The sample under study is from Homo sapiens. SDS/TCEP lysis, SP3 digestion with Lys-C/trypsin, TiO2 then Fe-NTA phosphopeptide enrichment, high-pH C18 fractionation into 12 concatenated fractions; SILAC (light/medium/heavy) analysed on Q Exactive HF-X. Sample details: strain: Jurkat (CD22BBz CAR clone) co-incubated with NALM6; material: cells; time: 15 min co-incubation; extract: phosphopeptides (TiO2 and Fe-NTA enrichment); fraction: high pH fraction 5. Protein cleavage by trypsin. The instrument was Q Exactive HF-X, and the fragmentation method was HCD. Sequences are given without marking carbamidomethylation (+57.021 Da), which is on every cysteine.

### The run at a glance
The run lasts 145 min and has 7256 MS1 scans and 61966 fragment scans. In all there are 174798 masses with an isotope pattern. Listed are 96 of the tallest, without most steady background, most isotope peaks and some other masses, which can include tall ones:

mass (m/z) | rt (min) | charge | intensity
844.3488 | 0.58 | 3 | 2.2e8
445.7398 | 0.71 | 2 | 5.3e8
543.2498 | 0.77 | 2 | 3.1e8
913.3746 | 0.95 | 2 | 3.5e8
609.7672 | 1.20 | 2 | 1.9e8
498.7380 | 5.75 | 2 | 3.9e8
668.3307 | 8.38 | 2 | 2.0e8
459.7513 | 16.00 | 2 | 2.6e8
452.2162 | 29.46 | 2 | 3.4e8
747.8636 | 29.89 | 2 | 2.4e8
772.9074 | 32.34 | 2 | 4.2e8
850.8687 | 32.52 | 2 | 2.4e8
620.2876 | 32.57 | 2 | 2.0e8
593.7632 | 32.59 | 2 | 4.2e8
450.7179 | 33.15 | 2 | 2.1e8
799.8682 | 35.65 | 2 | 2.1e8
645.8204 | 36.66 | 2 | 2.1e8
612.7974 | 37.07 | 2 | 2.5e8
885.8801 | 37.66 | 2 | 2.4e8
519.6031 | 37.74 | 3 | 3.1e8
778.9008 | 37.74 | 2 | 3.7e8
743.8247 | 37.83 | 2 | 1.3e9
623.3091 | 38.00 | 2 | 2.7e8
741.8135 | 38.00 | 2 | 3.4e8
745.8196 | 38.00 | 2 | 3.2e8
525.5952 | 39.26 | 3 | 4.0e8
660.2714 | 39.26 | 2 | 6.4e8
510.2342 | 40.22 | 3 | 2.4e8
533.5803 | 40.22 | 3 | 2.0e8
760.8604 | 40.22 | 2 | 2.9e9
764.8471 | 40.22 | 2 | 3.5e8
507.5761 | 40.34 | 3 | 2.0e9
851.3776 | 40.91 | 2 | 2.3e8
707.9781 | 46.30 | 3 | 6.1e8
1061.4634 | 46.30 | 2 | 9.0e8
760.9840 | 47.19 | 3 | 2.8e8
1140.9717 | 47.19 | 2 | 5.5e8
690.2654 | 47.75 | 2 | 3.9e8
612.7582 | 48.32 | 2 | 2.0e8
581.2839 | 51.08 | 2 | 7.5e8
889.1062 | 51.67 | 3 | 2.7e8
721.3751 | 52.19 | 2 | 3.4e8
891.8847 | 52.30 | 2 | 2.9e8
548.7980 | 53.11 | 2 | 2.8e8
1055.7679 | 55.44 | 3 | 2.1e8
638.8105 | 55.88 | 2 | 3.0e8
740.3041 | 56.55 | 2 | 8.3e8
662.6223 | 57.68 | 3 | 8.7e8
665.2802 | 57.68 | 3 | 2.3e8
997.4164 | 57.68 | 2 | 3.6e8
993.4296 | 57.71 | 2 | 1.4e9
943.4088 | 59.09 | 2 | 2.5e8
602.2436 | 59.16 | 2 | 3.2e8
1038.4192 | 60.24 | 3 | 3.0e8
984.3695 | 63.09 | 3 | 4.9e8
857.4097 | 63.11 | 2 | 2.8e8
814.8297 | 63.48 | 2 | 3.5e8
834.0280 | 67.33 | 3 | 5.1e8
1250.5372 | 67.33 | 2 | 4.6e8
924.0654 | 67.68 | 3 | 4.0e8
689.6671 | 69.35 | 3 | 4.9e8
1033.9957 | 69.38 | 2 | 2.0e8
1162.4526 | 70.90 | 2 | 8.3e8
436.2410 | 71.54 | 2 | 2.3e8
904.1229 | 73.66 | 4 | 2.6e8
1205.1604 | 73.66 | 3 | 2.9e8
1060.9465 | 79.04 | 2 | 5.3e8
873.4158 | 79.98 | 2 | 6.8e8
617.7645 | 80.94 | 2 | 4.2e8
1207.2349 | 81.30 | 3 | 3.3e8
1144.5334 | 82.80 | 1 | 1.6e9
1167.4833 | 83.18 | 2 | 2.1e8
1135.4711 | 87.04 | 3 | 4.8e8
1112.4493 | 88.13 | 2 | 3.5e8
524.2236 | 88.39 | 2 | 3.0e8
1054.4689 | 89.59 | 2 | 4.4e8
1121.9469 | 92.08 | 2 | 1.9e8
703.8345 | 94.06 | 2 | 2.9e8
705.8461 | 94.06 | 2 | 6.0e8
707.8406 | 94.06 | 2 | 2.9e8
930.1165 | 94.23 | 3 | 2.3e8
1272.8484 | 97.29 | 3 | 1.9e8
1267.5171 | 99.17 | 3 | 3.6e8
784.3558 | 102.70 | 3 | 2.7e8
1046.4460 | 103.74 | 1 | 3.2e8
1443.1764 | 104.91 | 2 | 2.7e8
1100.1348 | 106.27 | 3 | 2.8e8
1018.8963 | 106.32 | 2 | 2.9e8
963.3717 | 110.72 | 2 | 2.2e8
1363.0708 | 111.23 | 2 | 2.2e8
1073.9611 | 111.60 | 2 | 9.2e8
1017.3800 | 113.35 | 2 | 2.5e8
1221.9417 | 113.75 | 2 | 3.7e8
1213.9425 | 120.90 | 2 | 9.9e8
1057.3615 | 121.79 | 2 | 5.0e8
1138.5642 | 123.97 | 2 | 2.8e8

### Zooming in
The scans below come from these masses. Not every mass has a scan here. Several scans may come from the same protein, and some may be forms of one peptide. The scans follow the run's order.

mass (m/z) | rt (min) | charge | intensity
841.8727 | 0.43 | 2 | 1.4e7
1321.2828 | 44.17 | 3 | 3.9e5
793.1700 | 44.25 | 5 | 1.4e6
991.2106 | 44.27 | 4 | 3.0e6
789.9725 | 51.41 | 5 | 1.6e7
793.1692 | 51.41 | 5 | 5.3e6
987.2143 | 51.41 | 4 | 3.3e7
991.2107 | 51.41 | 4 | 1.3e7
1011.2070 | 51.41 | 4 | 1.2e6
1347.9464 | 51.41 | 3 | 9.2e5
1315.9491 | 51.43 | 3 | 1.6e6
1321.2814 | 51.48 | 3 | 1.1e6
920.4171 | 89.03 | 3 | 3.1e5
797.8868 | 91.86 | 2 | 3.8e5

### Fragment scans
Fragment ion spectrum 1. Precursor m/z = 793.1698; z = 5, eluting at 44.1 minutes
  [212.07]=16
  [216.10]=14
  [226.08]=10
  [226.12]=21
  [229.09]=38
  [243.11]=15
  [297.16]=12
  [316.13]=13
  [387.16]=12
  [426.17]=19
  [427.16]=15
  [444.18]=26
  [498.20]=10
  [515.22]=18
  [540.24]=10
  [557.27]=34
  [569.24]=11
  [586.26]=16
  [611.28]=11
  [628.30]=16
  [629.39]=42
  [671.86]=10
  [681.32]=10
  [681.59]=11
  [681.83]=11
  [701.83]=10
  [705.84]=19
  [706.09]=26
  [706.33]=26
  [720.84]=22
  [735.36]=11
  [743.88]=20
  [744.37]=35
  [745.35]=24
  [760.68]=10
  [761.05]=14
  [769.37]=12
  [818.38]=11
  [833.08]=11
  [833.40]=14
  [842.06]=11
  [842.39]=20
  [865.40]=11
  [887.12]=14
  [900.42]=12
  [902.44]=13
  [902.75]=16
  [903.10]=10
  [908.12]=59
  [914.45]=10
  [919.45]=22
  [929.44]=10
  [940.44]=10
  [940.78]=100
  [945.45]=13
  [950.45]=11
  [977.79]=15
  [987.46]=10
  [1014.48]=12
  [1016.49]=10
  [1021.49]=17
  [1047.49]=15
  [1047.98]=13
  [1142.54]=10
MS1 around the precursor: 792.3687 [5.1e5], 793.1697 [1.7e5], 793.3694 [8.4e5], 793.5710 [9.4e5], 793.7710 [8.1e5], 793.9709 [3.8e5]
Peaks accounted for:
629.39	y5
950.45	y8
1021.49	y9
720.84	y13++
818.38	y23+++
842.06	y24+++
940.78	y27+++
229.09	b2
316.13	b3
444.18	b4
557.27	b5
628.30	b6
900.42	b9
1142.54	b11
671.86	y13-H3PO4++
212.07	b2-NH3
426.17	b4-H2O
427.16	b4-NH3
540.24	b5-NH3
611.28	b6-NH3
216.10	internal ASG
226.12	internal AGP
297.16	internal PQA
387.16	internal SGQN
842.39	y24+++ iso1
Ranked matches:
#1 NNSQIASGQNQPQAAAGSHQLSM[+15.9949]GQPHNAAGPS[+79.9663]PHTLR[+6.0201] (confidence 90%)

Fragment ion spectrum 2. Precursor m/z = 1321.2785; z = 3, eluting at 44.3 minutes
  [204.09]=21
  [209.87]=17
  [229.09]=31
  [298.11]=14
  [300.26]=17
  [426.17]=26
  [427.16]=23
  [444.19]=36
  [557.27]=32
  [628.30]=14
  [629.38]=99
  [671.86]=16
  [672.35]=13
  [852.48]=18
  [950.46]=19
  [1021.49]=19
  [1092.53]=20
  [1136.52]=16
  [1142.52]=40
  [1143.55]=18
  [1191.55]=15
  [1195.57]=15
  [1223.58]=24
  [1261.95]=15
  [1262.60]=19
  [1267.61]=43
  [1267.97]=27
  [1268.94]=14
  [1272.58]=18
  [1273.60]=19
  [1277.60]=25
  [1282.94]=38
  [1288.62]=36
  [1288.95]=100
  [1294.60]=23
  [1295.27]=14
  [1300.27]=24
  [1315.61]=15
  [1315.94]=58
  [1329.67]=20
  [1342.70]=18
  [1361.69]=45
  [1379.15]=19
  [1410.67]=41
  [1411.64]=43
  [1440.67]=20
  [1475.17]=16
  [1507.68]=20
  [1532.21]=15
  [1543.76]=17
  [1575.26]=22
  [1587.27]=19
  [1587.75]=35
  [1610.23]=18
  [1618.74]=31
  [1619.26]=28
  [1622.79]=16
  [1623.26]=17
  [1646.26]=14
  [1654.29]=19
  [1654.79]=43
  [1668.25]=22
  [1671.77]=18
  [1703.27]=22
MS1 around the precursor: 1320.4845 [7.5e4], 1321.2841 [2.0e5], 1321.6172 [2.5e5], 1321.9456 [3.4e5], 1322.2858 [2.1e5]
The same neutral mass as scan 1, in a different charge state and at about the same time. Recurring here: scan 1's b2, b4, b5, b6, b11, y5, y8 and y9.
Peaks accounted for:
629.38	y5
950.46	y8
1021.49	y9
1092.53	y10
1440.67	y13
1191.55	y22++
1262.60	y24++
1410.67	y27++
1703.27	y33++
229.09	b2
444.19	b4
557.27	b5
628.30	b6
1142.52	b11
852.48	y8-H3PO4
1342.70	y13-H3PO4
671.86	y13-H3PO4++
1361.69	y27-H3PO4++
1575.26	y31-H3PO4++
1654.29	y33-H3PO4++
298.11	b3-H2O
426.17	b4-H2O
427.16	b4-NH3
1288.62	parent-H3PO4+++
1315.61	parent-NH3+++
1288.95	parent-H3PO4+++ iso1
1315.94	parent-NH3+++ iso1
1654.79	y33-H3PO4++ iso1
Ranked matches:
#1 NNSQIASGQNQPQAAAGSHQLSM[+15.9949]GQPHNAAGPS[+79.9663]PHTLR[+6.0201] (confidence 90%)

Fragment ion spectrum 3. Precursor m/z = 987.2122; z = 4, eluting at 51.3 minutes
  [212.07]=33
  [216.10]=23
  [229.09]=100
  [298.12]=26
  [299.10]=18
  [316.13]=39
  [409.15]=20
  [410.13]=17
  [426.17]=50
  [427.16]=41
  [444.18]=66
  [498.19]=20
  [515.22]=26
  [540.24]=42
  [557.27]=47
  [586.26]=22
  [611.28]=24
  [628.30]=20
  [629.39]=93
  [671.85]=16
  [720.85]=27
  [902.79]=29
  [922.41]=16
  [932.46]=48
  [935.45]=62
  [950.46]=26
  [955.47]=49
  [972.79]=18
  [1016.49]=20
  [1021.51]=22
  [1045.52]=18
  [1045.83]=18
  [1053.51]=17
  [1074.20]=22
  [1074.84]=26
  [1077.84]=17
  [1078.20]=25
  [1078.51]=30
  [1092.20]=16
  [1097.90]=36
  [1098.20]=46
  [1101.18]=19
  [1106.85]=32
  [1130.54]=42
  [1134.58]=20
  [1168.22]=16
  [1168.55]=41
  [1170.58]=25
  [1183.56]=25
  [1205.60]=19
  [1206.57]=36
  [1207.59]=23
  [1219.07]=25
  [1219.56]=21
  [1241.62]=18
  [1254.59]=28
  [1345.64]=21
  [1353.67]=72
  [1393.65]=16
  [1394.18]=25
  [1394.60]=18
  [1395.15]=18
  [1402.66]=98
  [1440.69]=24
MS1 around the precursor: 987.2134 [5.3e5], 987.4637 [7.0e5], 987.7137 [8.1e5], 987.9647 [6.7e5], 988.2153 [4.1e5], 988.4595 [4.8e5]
Against scan 1, the neutral mass is about 15.99 Da lighter. Recurring here: that scan's b3, b4, b5, b6, y5, y8, y9 and y13++. Moved by the same mass, divided by the ion's charge: that scan's y27+++ to 935.45.
Peaks accounted for:
629.39	y5
950.46	y8
1021.51	y9
1206.57	y11
1440.69	y13
720.85	y13++
922.41	y17++
1183.56	y22++
1219.07	y23++
1254.59	y24++
1402.66	y27++
935.45	y27+++
1077.84	y31+++
1106.85	y32+++
1130.54	y33+++
1168.22	y34+++
229.09	b2
316.13	b3
444.18	b4
557.27	b5
628.30	b6
932.46	y8-H2O
671.85	y13-H3PO4++
1134.58	y22-H3PO4++
1205.60	y24-H3PO4++
1345.64	y26-NH3++
1353.67	y27-H3PO4++
1393.65	y27-H2O++
212.07	b2-NH3
298.12	b3-H2O
299.10	b3-NH3
426.17	b4-H2O
427.16	b4-NH3
540.24	b5-NH3
611.28	b6-NH3
216.10	internal SQ
1168.55	y34+++ iso1
Ranked matches:
#1 NNSQIASGQNQPQAAAGSHQLSMGQPHNAAGPS[+79.9663]PHTLR[+6.0201] (confidence 90%)

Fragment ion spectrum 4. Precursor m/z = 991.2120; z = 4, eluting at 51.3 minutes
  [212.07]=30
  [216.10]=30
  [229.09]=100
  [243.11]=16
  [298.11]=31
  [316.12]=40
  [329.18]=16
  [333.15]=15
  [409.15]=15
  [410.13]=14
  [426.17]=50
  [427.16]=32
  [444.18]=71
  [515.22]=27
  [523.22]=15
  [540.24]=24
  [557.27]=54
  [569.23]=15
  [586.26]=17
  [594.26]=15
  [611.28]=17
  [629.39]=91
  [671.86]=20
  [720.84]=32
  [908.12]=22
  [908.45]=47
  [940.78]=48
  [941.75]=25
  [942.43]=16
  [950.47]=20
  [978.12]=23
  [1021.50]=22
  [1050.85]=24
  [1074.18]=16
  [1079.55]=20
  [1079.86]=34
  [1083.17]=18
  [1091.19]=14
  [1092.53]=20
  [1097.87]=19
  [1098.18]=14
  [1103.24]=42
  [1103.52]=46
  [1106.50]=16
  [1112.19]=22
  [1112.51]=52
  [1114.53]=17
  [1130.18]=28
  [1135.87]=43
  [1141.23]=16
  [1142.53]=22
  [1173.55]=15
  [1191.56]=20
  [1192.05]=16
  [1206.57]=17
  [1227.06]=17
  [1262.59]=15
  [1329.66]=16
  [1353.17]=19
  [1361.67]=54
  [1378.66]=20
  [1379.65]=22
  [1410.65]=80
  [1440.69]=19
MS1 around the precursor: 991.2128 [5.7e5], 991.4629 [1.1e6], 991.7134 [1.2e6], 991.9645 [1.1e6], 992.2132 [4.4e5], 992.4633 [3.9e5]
The same neutral mass as scan 2, at another charge, but 7 min later. Recurring here: that scan's y5, y8, y9, y10, y13, y22++, y24++ and y27++.
Peaks accounted for:
629.39	y5
950.47	y8
1021.50	y9
1092.53	y10
1206.57	y11
1440.69	y13
720.84	y13++
1191.56	y22++
1227.06	y23++
1262.59	y24++
1410.65	y27++
940.78	y27+++
1083.17	y31+++
1112.19	y32+++
1135.87	y33+++
1173.55	y34+++
229.09	b2
316.12	b3
444.18	b4
557.27	b5
1142.53	b11
671.86	y13-H3PO4++
1361.67	y27-H3PO4++
1378.66	y27-CH4SO++
212.07	b2-NH3
298.11	b3-H2O
426.17	b4-H2O
427.16	b4-NH3
540.24	b5-NH3
611.28	b6-NH3
1114.53	a11
216.10	internal SQ
243.11	internal QN
329.18	internal SQI
1112.51	y32+++ iso1
Ranked matches:
#1 NNSQIASGQNQPQAAAGSHQLSM[+15.9949]GQPHNAAGPS[+79.9663]PHTLR[+6.0201] (confidence 90%)

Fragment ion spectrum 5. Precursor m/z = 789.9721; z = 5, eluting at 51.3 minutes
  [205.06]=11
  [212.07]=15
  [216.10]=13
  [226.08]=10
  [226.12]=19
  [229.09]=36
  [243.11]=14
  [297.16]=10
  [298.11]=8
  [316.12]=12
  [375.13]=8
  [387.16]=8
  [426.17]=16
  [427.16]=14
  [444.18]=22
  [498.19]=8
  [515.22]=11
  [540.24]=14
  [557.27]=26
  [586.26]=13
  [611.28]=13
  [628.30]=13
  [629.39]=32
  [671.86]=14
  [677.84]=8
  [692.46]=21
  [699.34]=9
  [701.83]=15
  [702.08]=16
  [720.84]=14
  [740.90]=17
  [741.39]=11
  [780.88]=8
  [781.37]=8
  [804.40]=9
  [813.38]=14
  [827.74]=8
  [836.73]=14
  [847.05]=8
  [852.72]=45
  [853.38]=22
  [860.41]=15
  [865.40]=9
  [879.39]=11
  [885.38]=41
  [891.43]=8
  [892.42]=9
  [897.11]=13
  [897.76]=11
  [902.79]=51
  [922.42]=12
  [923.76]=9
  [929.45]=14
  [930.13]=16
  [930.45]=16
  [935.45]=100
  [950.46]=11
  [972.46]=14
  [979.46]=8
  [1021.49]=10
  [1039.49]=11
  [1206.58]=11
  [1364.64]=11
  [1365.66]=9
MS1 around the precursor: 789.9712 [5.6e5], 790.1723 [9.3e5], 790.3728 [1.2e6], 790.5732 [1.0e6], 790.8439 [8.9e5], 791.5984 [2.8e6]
Same neutral mass as scan 3, at another charge and at about the same time. Recurring here: scan 3's b6, y5, y8, y9, y11, y13++, y17++ and y27+++.
Peaks accounted for:
629.39	y5
950.46	y8
1021.49	y9
1206.58	y11
720.84	y13++
813.38	y15++
586.26	y16+++
922.42	y17++
836.73	y24+++
860.41	y25+++
935.45	y27+++
229.09	b2
316.12	b3
444.18	b4
557.27	b5
628.30	b6
671.86	y13-H3PO4++
212.07	b2-NH3
298.11	b3-H2O
426.17	b4-H2O
427.16	b4-NH3
540.24	b5-NH3
611.28	b6-NH3
216.10	internal SQ
226.12	internal QP
243.11	internal QN
297.16	internal PQA
387.16	internal SGQN
Ranked matches:
#1 NNSQIASGQNQPQAAAGSHQLSMGQPHNAAGPS[+79.9663]PHTLR[+6.0201] (confidence 90%)

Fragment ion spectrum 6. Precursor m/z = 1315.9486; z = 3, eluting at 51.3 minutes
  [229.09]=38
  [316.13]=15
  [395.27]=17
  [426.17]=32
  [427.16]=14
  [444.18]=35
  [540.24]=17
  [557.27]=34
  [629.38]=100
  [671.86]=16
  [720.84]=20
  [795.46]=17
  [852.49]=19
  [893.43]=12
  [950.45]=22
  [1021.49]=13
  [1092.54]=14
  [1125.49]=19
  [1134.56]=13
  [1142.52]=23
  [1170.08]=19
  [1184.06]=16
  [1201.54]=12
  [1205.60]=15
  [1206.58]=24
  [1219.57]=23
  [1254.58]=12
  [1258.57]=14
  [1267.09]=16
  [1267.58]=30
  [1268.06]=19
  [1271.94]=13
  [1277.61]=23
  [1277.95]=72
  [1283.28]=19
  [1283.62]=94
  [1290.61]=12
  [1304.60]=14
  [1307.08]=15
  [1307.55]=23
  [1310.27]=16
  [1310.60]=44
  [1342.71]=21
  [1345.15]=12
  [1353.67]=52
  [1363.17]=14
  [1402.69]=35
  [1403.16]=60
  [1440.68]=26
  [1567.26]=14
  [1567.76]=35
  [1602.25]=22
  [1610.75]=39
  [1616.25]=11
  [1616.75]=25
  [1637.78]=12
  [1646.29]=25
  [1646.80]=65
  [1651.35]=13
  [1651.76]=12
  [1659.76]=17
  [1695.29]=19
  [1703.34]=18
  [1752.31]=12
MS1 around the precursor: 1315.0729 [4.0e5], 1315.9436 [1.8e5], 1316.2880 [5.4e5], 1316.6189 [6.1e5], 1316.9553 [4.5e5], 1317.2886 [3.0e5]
Same neutral mass as scan 5, in a different charge state and at about the same time. Recurring here: scan 5's b3, b4, b5, y5, y8, y9, y11 and y13++.
Peaks accounted for:
395.27	y3
629.38	y5
893.43	y7
950.45	y8
1021.49	y9
1092.54	y10
1206.58	y11
1440.68	y13
720.84	y13++
1254.58	y24++
1616.25	y31++
1659.76	y32++
1695.29	y33++
229.09	b2
316.13	b3
444.18	b4
557.27	b5
1142.52	b11
1637.78	b17
795.46	y7-H3PO4
852.49	y8-H3PO4
1342.71	y13-H3PO4
671.86	y13-H3PO4++
1134.56	y22-H3PO4++
1170.08	y23-H3PO4++
1205.60	y24-H3PO4++
1353.67	y27-H3PO4++
1567.26	y31-H3PO4++
1646.29	y33-H3PO4++
426.17	b4-H2O
427.16	b4-NH3
540.24	b5-NH3
1125.49	b11-NH3
1283.28	parent-H3PO4+++
1310.27	parent-NH3+++
1310.60	parent-NH3+++ iso1
1567.76	y31-H3PO4++ iso1
1616.75	y31++ iso1
1646.80	y33-H3PO4++ iso1
Ranked matches:
#1 NNSQIASGQNQPQAAAGSHQLSMGQPHNAAGPS[+79.9663]PHTLR[+6.0201] (confidence 99%)

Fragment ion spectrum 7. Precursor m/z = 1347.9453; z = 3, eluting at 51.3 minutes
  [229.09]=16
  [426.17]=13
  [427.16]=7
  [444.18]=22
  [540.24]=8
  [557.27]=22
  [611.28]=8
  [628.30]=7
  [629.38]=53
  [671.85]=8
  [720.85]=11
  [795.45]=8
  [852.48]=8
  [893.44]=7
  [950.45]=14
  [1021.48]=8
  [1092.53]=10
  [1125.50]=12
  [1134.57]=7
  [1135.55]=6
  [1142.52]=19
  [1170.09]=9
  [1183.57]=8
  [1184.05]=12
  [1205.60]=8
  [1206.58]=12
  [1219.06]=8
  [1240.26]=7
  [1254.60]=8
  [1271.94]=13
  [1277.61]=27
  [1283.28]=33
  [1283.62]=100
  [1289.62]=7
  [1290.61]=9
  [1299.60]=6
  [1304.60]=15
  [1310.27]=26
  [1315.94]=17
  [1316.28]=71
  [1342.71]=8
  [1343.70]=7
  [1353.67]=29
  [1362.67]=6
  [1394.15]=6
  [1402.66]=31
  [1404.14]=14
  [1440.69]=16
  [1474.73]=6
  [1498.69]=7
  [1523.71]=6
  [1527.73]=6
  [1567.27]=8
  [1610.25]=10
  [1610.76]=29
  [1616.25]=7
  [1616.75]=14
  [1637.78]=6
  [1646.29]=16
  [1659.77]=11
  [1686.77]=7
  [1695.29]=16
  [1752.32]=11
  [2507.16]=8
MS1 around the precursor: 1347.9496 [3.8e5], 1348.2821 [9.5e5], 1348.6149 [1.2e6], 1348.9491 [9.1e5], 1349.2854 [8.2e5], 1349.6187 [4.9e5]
Peaks accounted for:
629.38	y5
893.44	y7
950.45	y8
1021.48	y9
1092.53	y10
1206.58	y11
1440.69	y13
720.85	y13++
229.09	b2
444.18	b4
557.27	b5
1142.52	b11
1637.78	b17
795.45	y7-H3PO4
852.48	y8-H3PO4
1342.71	y13-H3PO4
426.17	b4-H2O
427.16	b4-NH3
540.24	b5-NH3
611.28	b6-NH3
1125.50	b11-NH3
Ranked matches:
#1 NNSQIASGQNQPQAAAGS[+79.9663]HQLSM[+15.9949]GQPHNAAGPS[+79.9663]PHTLR[+6.0201] (confidence 45%)
#2 NNSQIASGQNQPQAAAGSHQLS[+79.9663]M[+15.9949]GQPHNAAGPS[+79.9663]PHTLR[+6.0201] (confidence 45%)
Localization is not certain.

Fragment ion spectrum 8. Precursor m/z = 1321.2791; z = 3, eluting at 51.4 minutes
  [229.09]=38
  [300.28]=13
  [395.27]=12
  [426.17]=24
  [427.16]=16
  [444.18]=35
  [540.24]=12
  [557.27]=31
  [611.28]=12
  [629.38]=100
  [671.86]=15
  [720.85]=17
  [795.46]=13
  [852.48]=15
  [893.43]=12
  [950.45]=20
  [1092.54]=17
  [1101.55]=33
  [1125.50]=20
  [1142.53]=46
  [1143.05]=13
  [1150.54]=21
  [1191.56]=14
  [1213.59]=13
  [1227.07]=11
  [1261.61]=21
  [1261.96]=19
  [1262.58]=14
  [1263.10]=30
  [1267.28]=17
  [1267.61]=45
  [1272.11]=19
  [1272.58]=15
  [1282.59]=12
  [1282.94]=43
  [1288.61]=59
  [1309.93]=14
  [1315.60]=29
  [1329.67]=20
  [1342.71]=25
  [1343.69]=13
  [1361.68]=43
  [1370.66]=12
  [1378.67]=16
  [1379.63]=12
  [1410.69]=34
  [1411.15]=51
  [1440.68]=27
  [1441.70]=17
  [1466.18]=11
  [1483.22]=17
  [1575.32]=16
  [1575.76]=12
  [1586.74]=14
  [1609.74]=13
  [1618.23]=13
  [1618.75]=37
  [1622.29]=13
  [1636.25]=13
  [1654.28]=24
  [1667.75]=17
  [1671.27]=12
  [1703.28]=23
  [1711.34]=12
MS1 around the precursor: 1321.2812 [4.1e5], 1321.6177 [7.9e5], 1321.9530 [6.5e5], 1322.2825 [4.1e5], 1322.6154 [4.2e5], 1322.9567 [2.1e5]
The same precursor as scan 2, but 7 min later. Recurring here: scan 2's b11, y5, y8, y10, y13, y22++, y24++ and y33++.
Peaks accounted for:
395.27	y3
629.38	y5
893.43	y7
950.45	y8
1092.54	y10
1440.68	y13
720.85	y13++
1191.56	y22++
1227.07	y23++
1262.58	y24++
1667.75	y32++
1703.28	y33++
229.09	b2
444.18	b4
557.27	b5
1142.53	b11
795.46	y7-H3PO4
852.48	y8-H3PO4
1342.71	y13-H3PO4
671.86	y13-H3PO4++
1213.59	y24-H3PO4++
1361.68	y27-H3PO4++
1466.18	y28-NH3++
1586.74	y30-H2O++
1618.75	y32-H3PO4++
1654.28	y33-H3PO4++
1671.27	y33-CH4SO++
426.17	b4-H2O
427.16	b4-NH3
540.24	b5-NH3
611.28	b6-NH3
1125.50	b11-NH3
1618.23	b33-H3PO4++
1288.61	parent-H3PO4+++
1315.60	parent-NH3+++
Ranked matches:
#1 NNSQIASGQNQPQAAAGSHQLSM[+15.9949]GQPHNAAGPS[+79.9663]PHTLR[+6.0201] (confidence 90%)

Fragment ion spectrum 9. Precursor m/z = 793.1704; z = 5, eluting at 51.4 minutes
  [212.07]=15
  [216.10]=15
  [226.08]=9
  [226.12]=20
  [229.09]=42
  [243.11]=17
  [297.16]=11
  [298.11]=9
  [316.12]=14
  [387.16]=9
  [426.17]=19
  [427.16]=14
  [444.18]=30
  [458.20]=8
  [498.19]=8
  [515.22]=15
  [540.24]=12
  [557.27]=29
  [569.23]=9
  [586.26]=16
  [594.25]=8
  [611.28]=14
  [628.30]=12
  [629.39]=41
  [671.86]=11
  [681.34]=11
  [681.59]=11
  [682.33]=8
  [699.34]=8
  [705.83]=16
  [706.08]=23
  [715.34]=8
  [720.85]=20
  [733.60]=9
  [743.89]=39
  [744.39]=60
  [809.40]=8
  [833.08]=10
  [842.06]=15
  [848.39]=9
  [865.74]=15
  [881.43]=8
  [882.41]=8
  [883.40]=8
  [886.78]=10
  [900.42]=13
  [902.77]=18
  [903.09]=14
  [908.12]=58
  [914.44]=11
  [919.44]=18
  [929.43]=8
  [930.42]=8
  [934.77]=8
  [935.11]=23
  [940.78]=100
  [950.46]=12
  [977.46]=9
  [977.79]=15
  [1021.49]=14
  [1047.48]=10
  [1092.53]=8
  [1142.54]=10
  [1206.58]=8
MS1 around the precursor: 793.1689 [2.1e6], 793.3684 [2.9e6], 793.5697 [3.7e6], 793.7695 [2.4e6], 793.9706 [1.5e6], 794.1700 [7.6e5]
The same neutral mass as scan 8, in a different charge state and at about the same time. The peaks in common include that scan's b2, b4, b5, b11, y5, y8, y10 and y13++.
Peaks accounted for:
629.39	y5
950.46	y8
1021.49	y9
1092.53	y10
1206.58	y11
720.85	y13++
930.42	y17++
842.06	y24+++
865.74	y25+++
940.78	y27+++
229.09	b2
316.12	b3
444.18	b4
557.27	b5
628.30	b6
715.34	b7
900.42	b9
1142.54	b11
671.86	y13-H3PO4++
881.43	y17-H3PO4++
212.07	b2-NH3
298.11	b3-H2O
426.17	b4-H2O
427.16	b4-NH3
540.24	b5-NH3
611.28	b6-NH3
882.41	b9-H2O
883.40	b9-NH3
216.10	internal SQ
226.12	internal QP
243.11	internal QN
297.16	internal PQA
387.16	internal SGQN
Ranked matches:
#1 NNSQIASGQNQPQAAAGSHQLSM[+15.9949]GQPHNAAGPS[+79.9663]PHTLR[+6.0201] (confidence 90%)

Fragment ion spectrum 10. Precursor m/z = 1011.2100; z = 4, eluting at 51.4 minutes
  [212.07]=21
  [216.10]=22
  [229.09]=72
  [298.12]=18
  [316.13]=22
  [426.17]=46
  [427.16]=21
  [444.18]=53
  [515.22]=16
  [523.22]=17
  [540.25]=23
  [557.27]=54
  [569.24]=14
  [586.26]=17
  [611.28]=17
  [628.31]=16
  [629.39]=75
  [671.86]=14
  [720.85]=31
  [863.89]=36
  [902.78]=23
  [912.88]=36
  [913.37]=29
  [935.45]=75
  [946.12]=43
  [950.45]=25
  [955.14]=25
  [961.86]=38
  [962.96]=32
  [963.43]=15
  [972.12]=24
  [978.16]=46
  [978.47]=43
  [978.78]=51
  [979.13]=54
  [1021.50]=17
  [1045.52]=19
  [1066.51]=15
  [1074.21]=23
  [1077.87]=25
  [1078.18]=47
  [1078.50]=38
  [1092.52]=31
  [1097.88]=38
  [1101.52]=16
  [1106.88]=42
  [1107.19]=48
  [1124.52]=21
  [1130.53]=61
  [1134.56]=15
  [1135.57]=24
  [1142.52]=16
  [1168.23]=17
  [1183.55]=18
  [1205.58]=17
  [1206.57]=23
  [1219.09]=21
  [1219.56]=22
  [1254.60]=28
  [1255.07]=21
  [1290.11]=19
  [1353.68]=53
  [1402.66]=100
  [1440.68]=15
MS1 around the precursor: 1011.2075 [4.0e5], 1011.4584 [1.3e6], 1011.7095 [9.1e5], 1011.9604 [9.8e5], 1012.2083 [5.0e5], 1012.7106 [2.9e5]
Relative to scan 4, the neutral mass is about 79.99 Da heavier. Recurring here: that scan's b11, y5, y8, y9, y10, y11, y13 and y13++.
Peaks accounted for:
629.39	y5
950.45	y8
1021.50	y9
1092.52	y10
1206.57	y11
1440.68	y13
720.85	y13++
229.09	b2
316.13	b3
444.18	b4
557.27	b5
628.31	b6
1142.52	b11
671.86	y13-H3PO4++
212.07	b2-NH3
298.12	b3-H2O
426.17	b4-H2O
427.16	b4-NH3
540.25	b5-NH3
611.28	b6-NH3
1124.52	b11-H2O
216.10	internal ASG
Ranked matches:
#1 NNSQIASGQNQPQAAAGSHQLS[+79.9663]M[+15.9949]GQPHNAAGPS[+79.9663]PHTLR[+6.0201] (confidence 50%)
#2 NNSQIASGQNQPQAAAGS[+79.9663]HQLSM[+15.9949]GQPHNAAGPS[+79.9663]PHTLR[+6.0201] (confidence 35%)
#3 other (confidence 15%)
Localization is not certain.

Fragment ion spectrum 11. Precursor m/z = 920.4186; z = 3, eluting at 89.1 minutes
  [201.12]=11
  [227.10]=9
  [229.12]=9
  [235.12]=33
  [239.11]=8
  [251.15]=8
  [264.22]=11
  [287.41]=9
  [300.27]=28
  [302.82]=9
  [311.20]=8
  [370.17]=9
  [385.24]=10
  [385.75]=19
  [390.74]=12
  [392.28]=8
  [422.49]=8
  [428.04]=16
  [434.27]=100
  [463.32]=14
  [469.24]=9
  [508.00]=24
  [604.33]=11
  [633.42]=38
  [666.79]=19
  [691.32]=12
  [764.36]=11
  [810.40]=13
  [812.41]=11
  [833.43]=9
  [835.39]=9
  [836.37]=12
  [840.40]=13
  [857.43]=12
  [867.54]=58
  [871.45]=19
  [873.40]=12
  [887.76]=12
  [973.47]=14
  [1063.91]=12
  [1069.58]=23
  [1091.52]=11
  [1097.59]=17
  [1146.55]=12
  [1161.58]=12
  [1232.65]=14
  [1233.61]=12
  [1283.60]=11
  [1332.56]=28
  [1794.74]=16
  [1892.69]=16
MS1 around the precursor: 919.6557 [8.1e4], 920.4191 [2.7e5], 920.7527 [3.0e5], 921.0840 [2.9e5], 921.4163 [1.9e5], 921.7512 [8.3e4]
Peaks accounted for:
264.22	y2
392.28	y4
463.32	y5
633.42	y7
385.75	y8++
867.54	y9
434.27	y9++
1069.58	y11
1232.65	y12
812.41	y15++
1892.69	b16
1063.91	b18++
1794.74	b16-H3PO4
887.76	parent-H3PO4+++
201.12	internal LD-CO
229.12	internal LD
235.12	internal PH
251.15	internal HL
Ranked matches:
#1 AALDCS[+79.9663]TSHLDEFYSDPHAVAGALK[+4.0251] (confidence 45%)
#2 AALDCSTS[+79.9663]HLDEFYSDPHAVAGALK[+4.0251] (confidence 30%)
#3 AALDCST[+79.9663]SHLDEFYSDPHAVAGALK[+4.0251] (confidence 15%)
Localization is not certain.

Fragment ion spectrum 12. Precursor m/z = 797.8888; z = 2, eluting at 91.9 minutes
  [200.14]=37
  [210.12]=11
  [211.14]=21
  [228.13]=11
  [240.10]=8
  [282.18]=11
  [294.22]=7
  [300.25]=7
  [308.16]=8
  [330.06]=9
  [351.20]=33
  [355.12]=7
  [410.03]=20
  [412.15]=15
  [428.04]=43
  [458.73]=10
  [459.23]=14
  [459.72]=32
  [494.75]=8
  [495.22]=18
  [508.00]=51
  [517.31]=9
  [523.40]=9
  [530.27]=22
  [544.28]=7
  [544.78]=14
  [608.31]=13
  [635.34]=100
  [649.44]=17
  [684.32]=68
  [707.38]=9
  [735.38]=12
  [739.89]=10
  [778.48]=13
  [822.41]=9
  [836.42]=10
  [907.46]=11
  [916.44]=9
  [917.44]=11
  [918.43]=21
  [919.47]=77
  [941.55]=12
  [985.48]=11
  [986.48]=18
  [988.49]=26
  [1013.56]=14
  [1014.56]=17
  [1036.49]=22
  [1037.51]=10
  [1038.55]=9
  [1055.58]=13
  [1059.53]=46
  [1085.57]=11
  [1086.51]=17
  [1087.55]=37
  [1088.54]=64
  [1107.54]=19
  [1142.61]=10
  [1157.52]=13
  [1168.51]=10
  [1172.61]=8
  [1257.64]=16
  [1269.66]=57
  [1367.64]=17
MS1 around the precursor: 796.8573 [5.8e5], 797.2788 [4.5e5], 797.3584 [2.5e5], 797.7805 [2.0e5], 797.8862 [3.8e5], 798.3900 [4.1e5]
Peaks accounted for:
517.31	y5
735.38	y7
822.41	y8
919.47	y9
1367.64	y13
684.32	y13++
228.13	b2
988.49	y10-H3PO4
494.75	y10-H3PO4++
1059.53	y11-H3PO4
530.27	y11-H3PO4++
1172.61	y12-H3PO4
1269.66	y13-H3PO4
635.34	y13-H3PO4++
210.12	b2-H2O
308.16	b3-NH3
200.14	a2
211.14	internal PL
282.18	internal PLA
Ranked matches:
#1 QVPLAS[+79.9663]PSSMSAALR (confidence 99%)

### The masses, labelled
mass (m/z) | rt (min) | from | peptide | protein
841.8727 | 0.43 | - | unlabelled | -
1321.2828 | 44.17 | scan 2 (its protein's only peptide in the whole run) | NNSQIASGQNQPQAAAGSHQLSM[+15.9949]GQPHNAAGPS[+79.9663]PHTLR[+6.0201] | ARHGAP17 (rests on one peptide)
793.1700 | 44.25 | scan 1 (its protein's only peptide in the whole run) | NNSQIASGQNQPQAAAGSHQLSM[+15.9949]GQPHNAAGPS[+79.9663]PHTLR[+6.0201] | ARHGAP17 (rests on one peptide)
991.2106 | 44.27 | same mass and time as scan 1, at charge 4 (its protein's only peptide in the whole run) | NNSQIASGQNQPQAAAGSHQLSM[+15.9949]GQPHNAAGPS[+79.9663]PHTLR[+6.0201] | ARHGAP17 (rests on one peptide)
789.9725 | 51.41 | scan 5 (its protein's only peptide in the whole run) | NNSQIASGQNQPQAAAGSHQLSMGQPHNAAGPS[+79.9663]PHTLR[+6.0201] | ARHGAP17 (rests on one peptide)
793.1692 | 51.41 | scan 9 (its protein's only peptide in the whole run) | NNSQIASGQNQPQAAAGSHQLSM[+15.9949]GQPHNAAGPS[+79.9663]PHTLR[+6.0201] | ARHGAP17 (rests on one peptide)
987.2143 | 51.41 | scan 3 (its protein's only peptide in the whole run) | NNSQIASGQNQPQAAAGSHQLSMGQPHNAAGPS[+79.9663]PHTLR[+6.0201] | ARHGAP17 (rests on one peptide)
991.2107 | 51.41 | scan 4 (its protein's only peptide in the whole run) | NNSQIASGQNQPQAAAGSHQLSM[+15.9949]GQPHNAAGPS[+79.9663]PHTLR[+6.0201] | ARHGAP17 (rests on one peptide)
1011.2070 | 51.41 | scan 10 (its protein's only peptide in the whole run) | NNSQIASGQNQPQAAAGSHQLS[+79.9663]M[+15.9949]GQPHNAAGPS[+79.9663]PHTLR[+6.0201] (site uncertain) | ARHGAP17 (rests on one peptide)
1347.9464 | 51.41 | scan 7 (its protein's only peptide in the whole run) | NNSQIASGQNQPQAAAGS[+79.9663]HQLSM[+15.9949]GQPHNAAGPS[+79.9663]PHTLR[+6.0201] (site uncertain) | ARHGAP17 (rests on one peptide)
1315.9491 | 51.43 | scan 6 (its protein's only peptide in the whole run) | NNSQIASGQNQPQAAAGSHQLSMGQPHNAAGPS[+79.9663]PHTLR[+6.0201] | ARHGAP17 (rests on one peptide)
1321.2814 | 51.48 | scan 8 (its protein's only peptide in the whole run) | NNSQIASGQNQPQAAAGSHQLSM[+15.9949]GQPHNAAGPS[+79.9663]PHTLR[+6.0201] | ARHGAP17 (rests on one peptide)
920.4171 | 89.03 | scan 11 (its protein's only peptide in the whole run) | AALDCS[+79.9663]TSHLDEFYSDPHAVAGALK[+4.0251] (site uncertain) | ARHGAP17 (rests on one peptide)
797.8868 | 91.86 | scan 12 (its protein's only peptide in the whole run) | QVPLAS[+79.9663]PSSMSAALR | DOC2A (rests on one peptide)

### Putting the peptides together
- Scans 1, 2, 3, 4, 5, 6, 7, 8, 9, 10 and 11: 2 peptides of Rho GTPase-activating protein 17 (ARHGAP17, Q68EM7). These scans cover residues 301-325 and 593-630 of its 881 residues.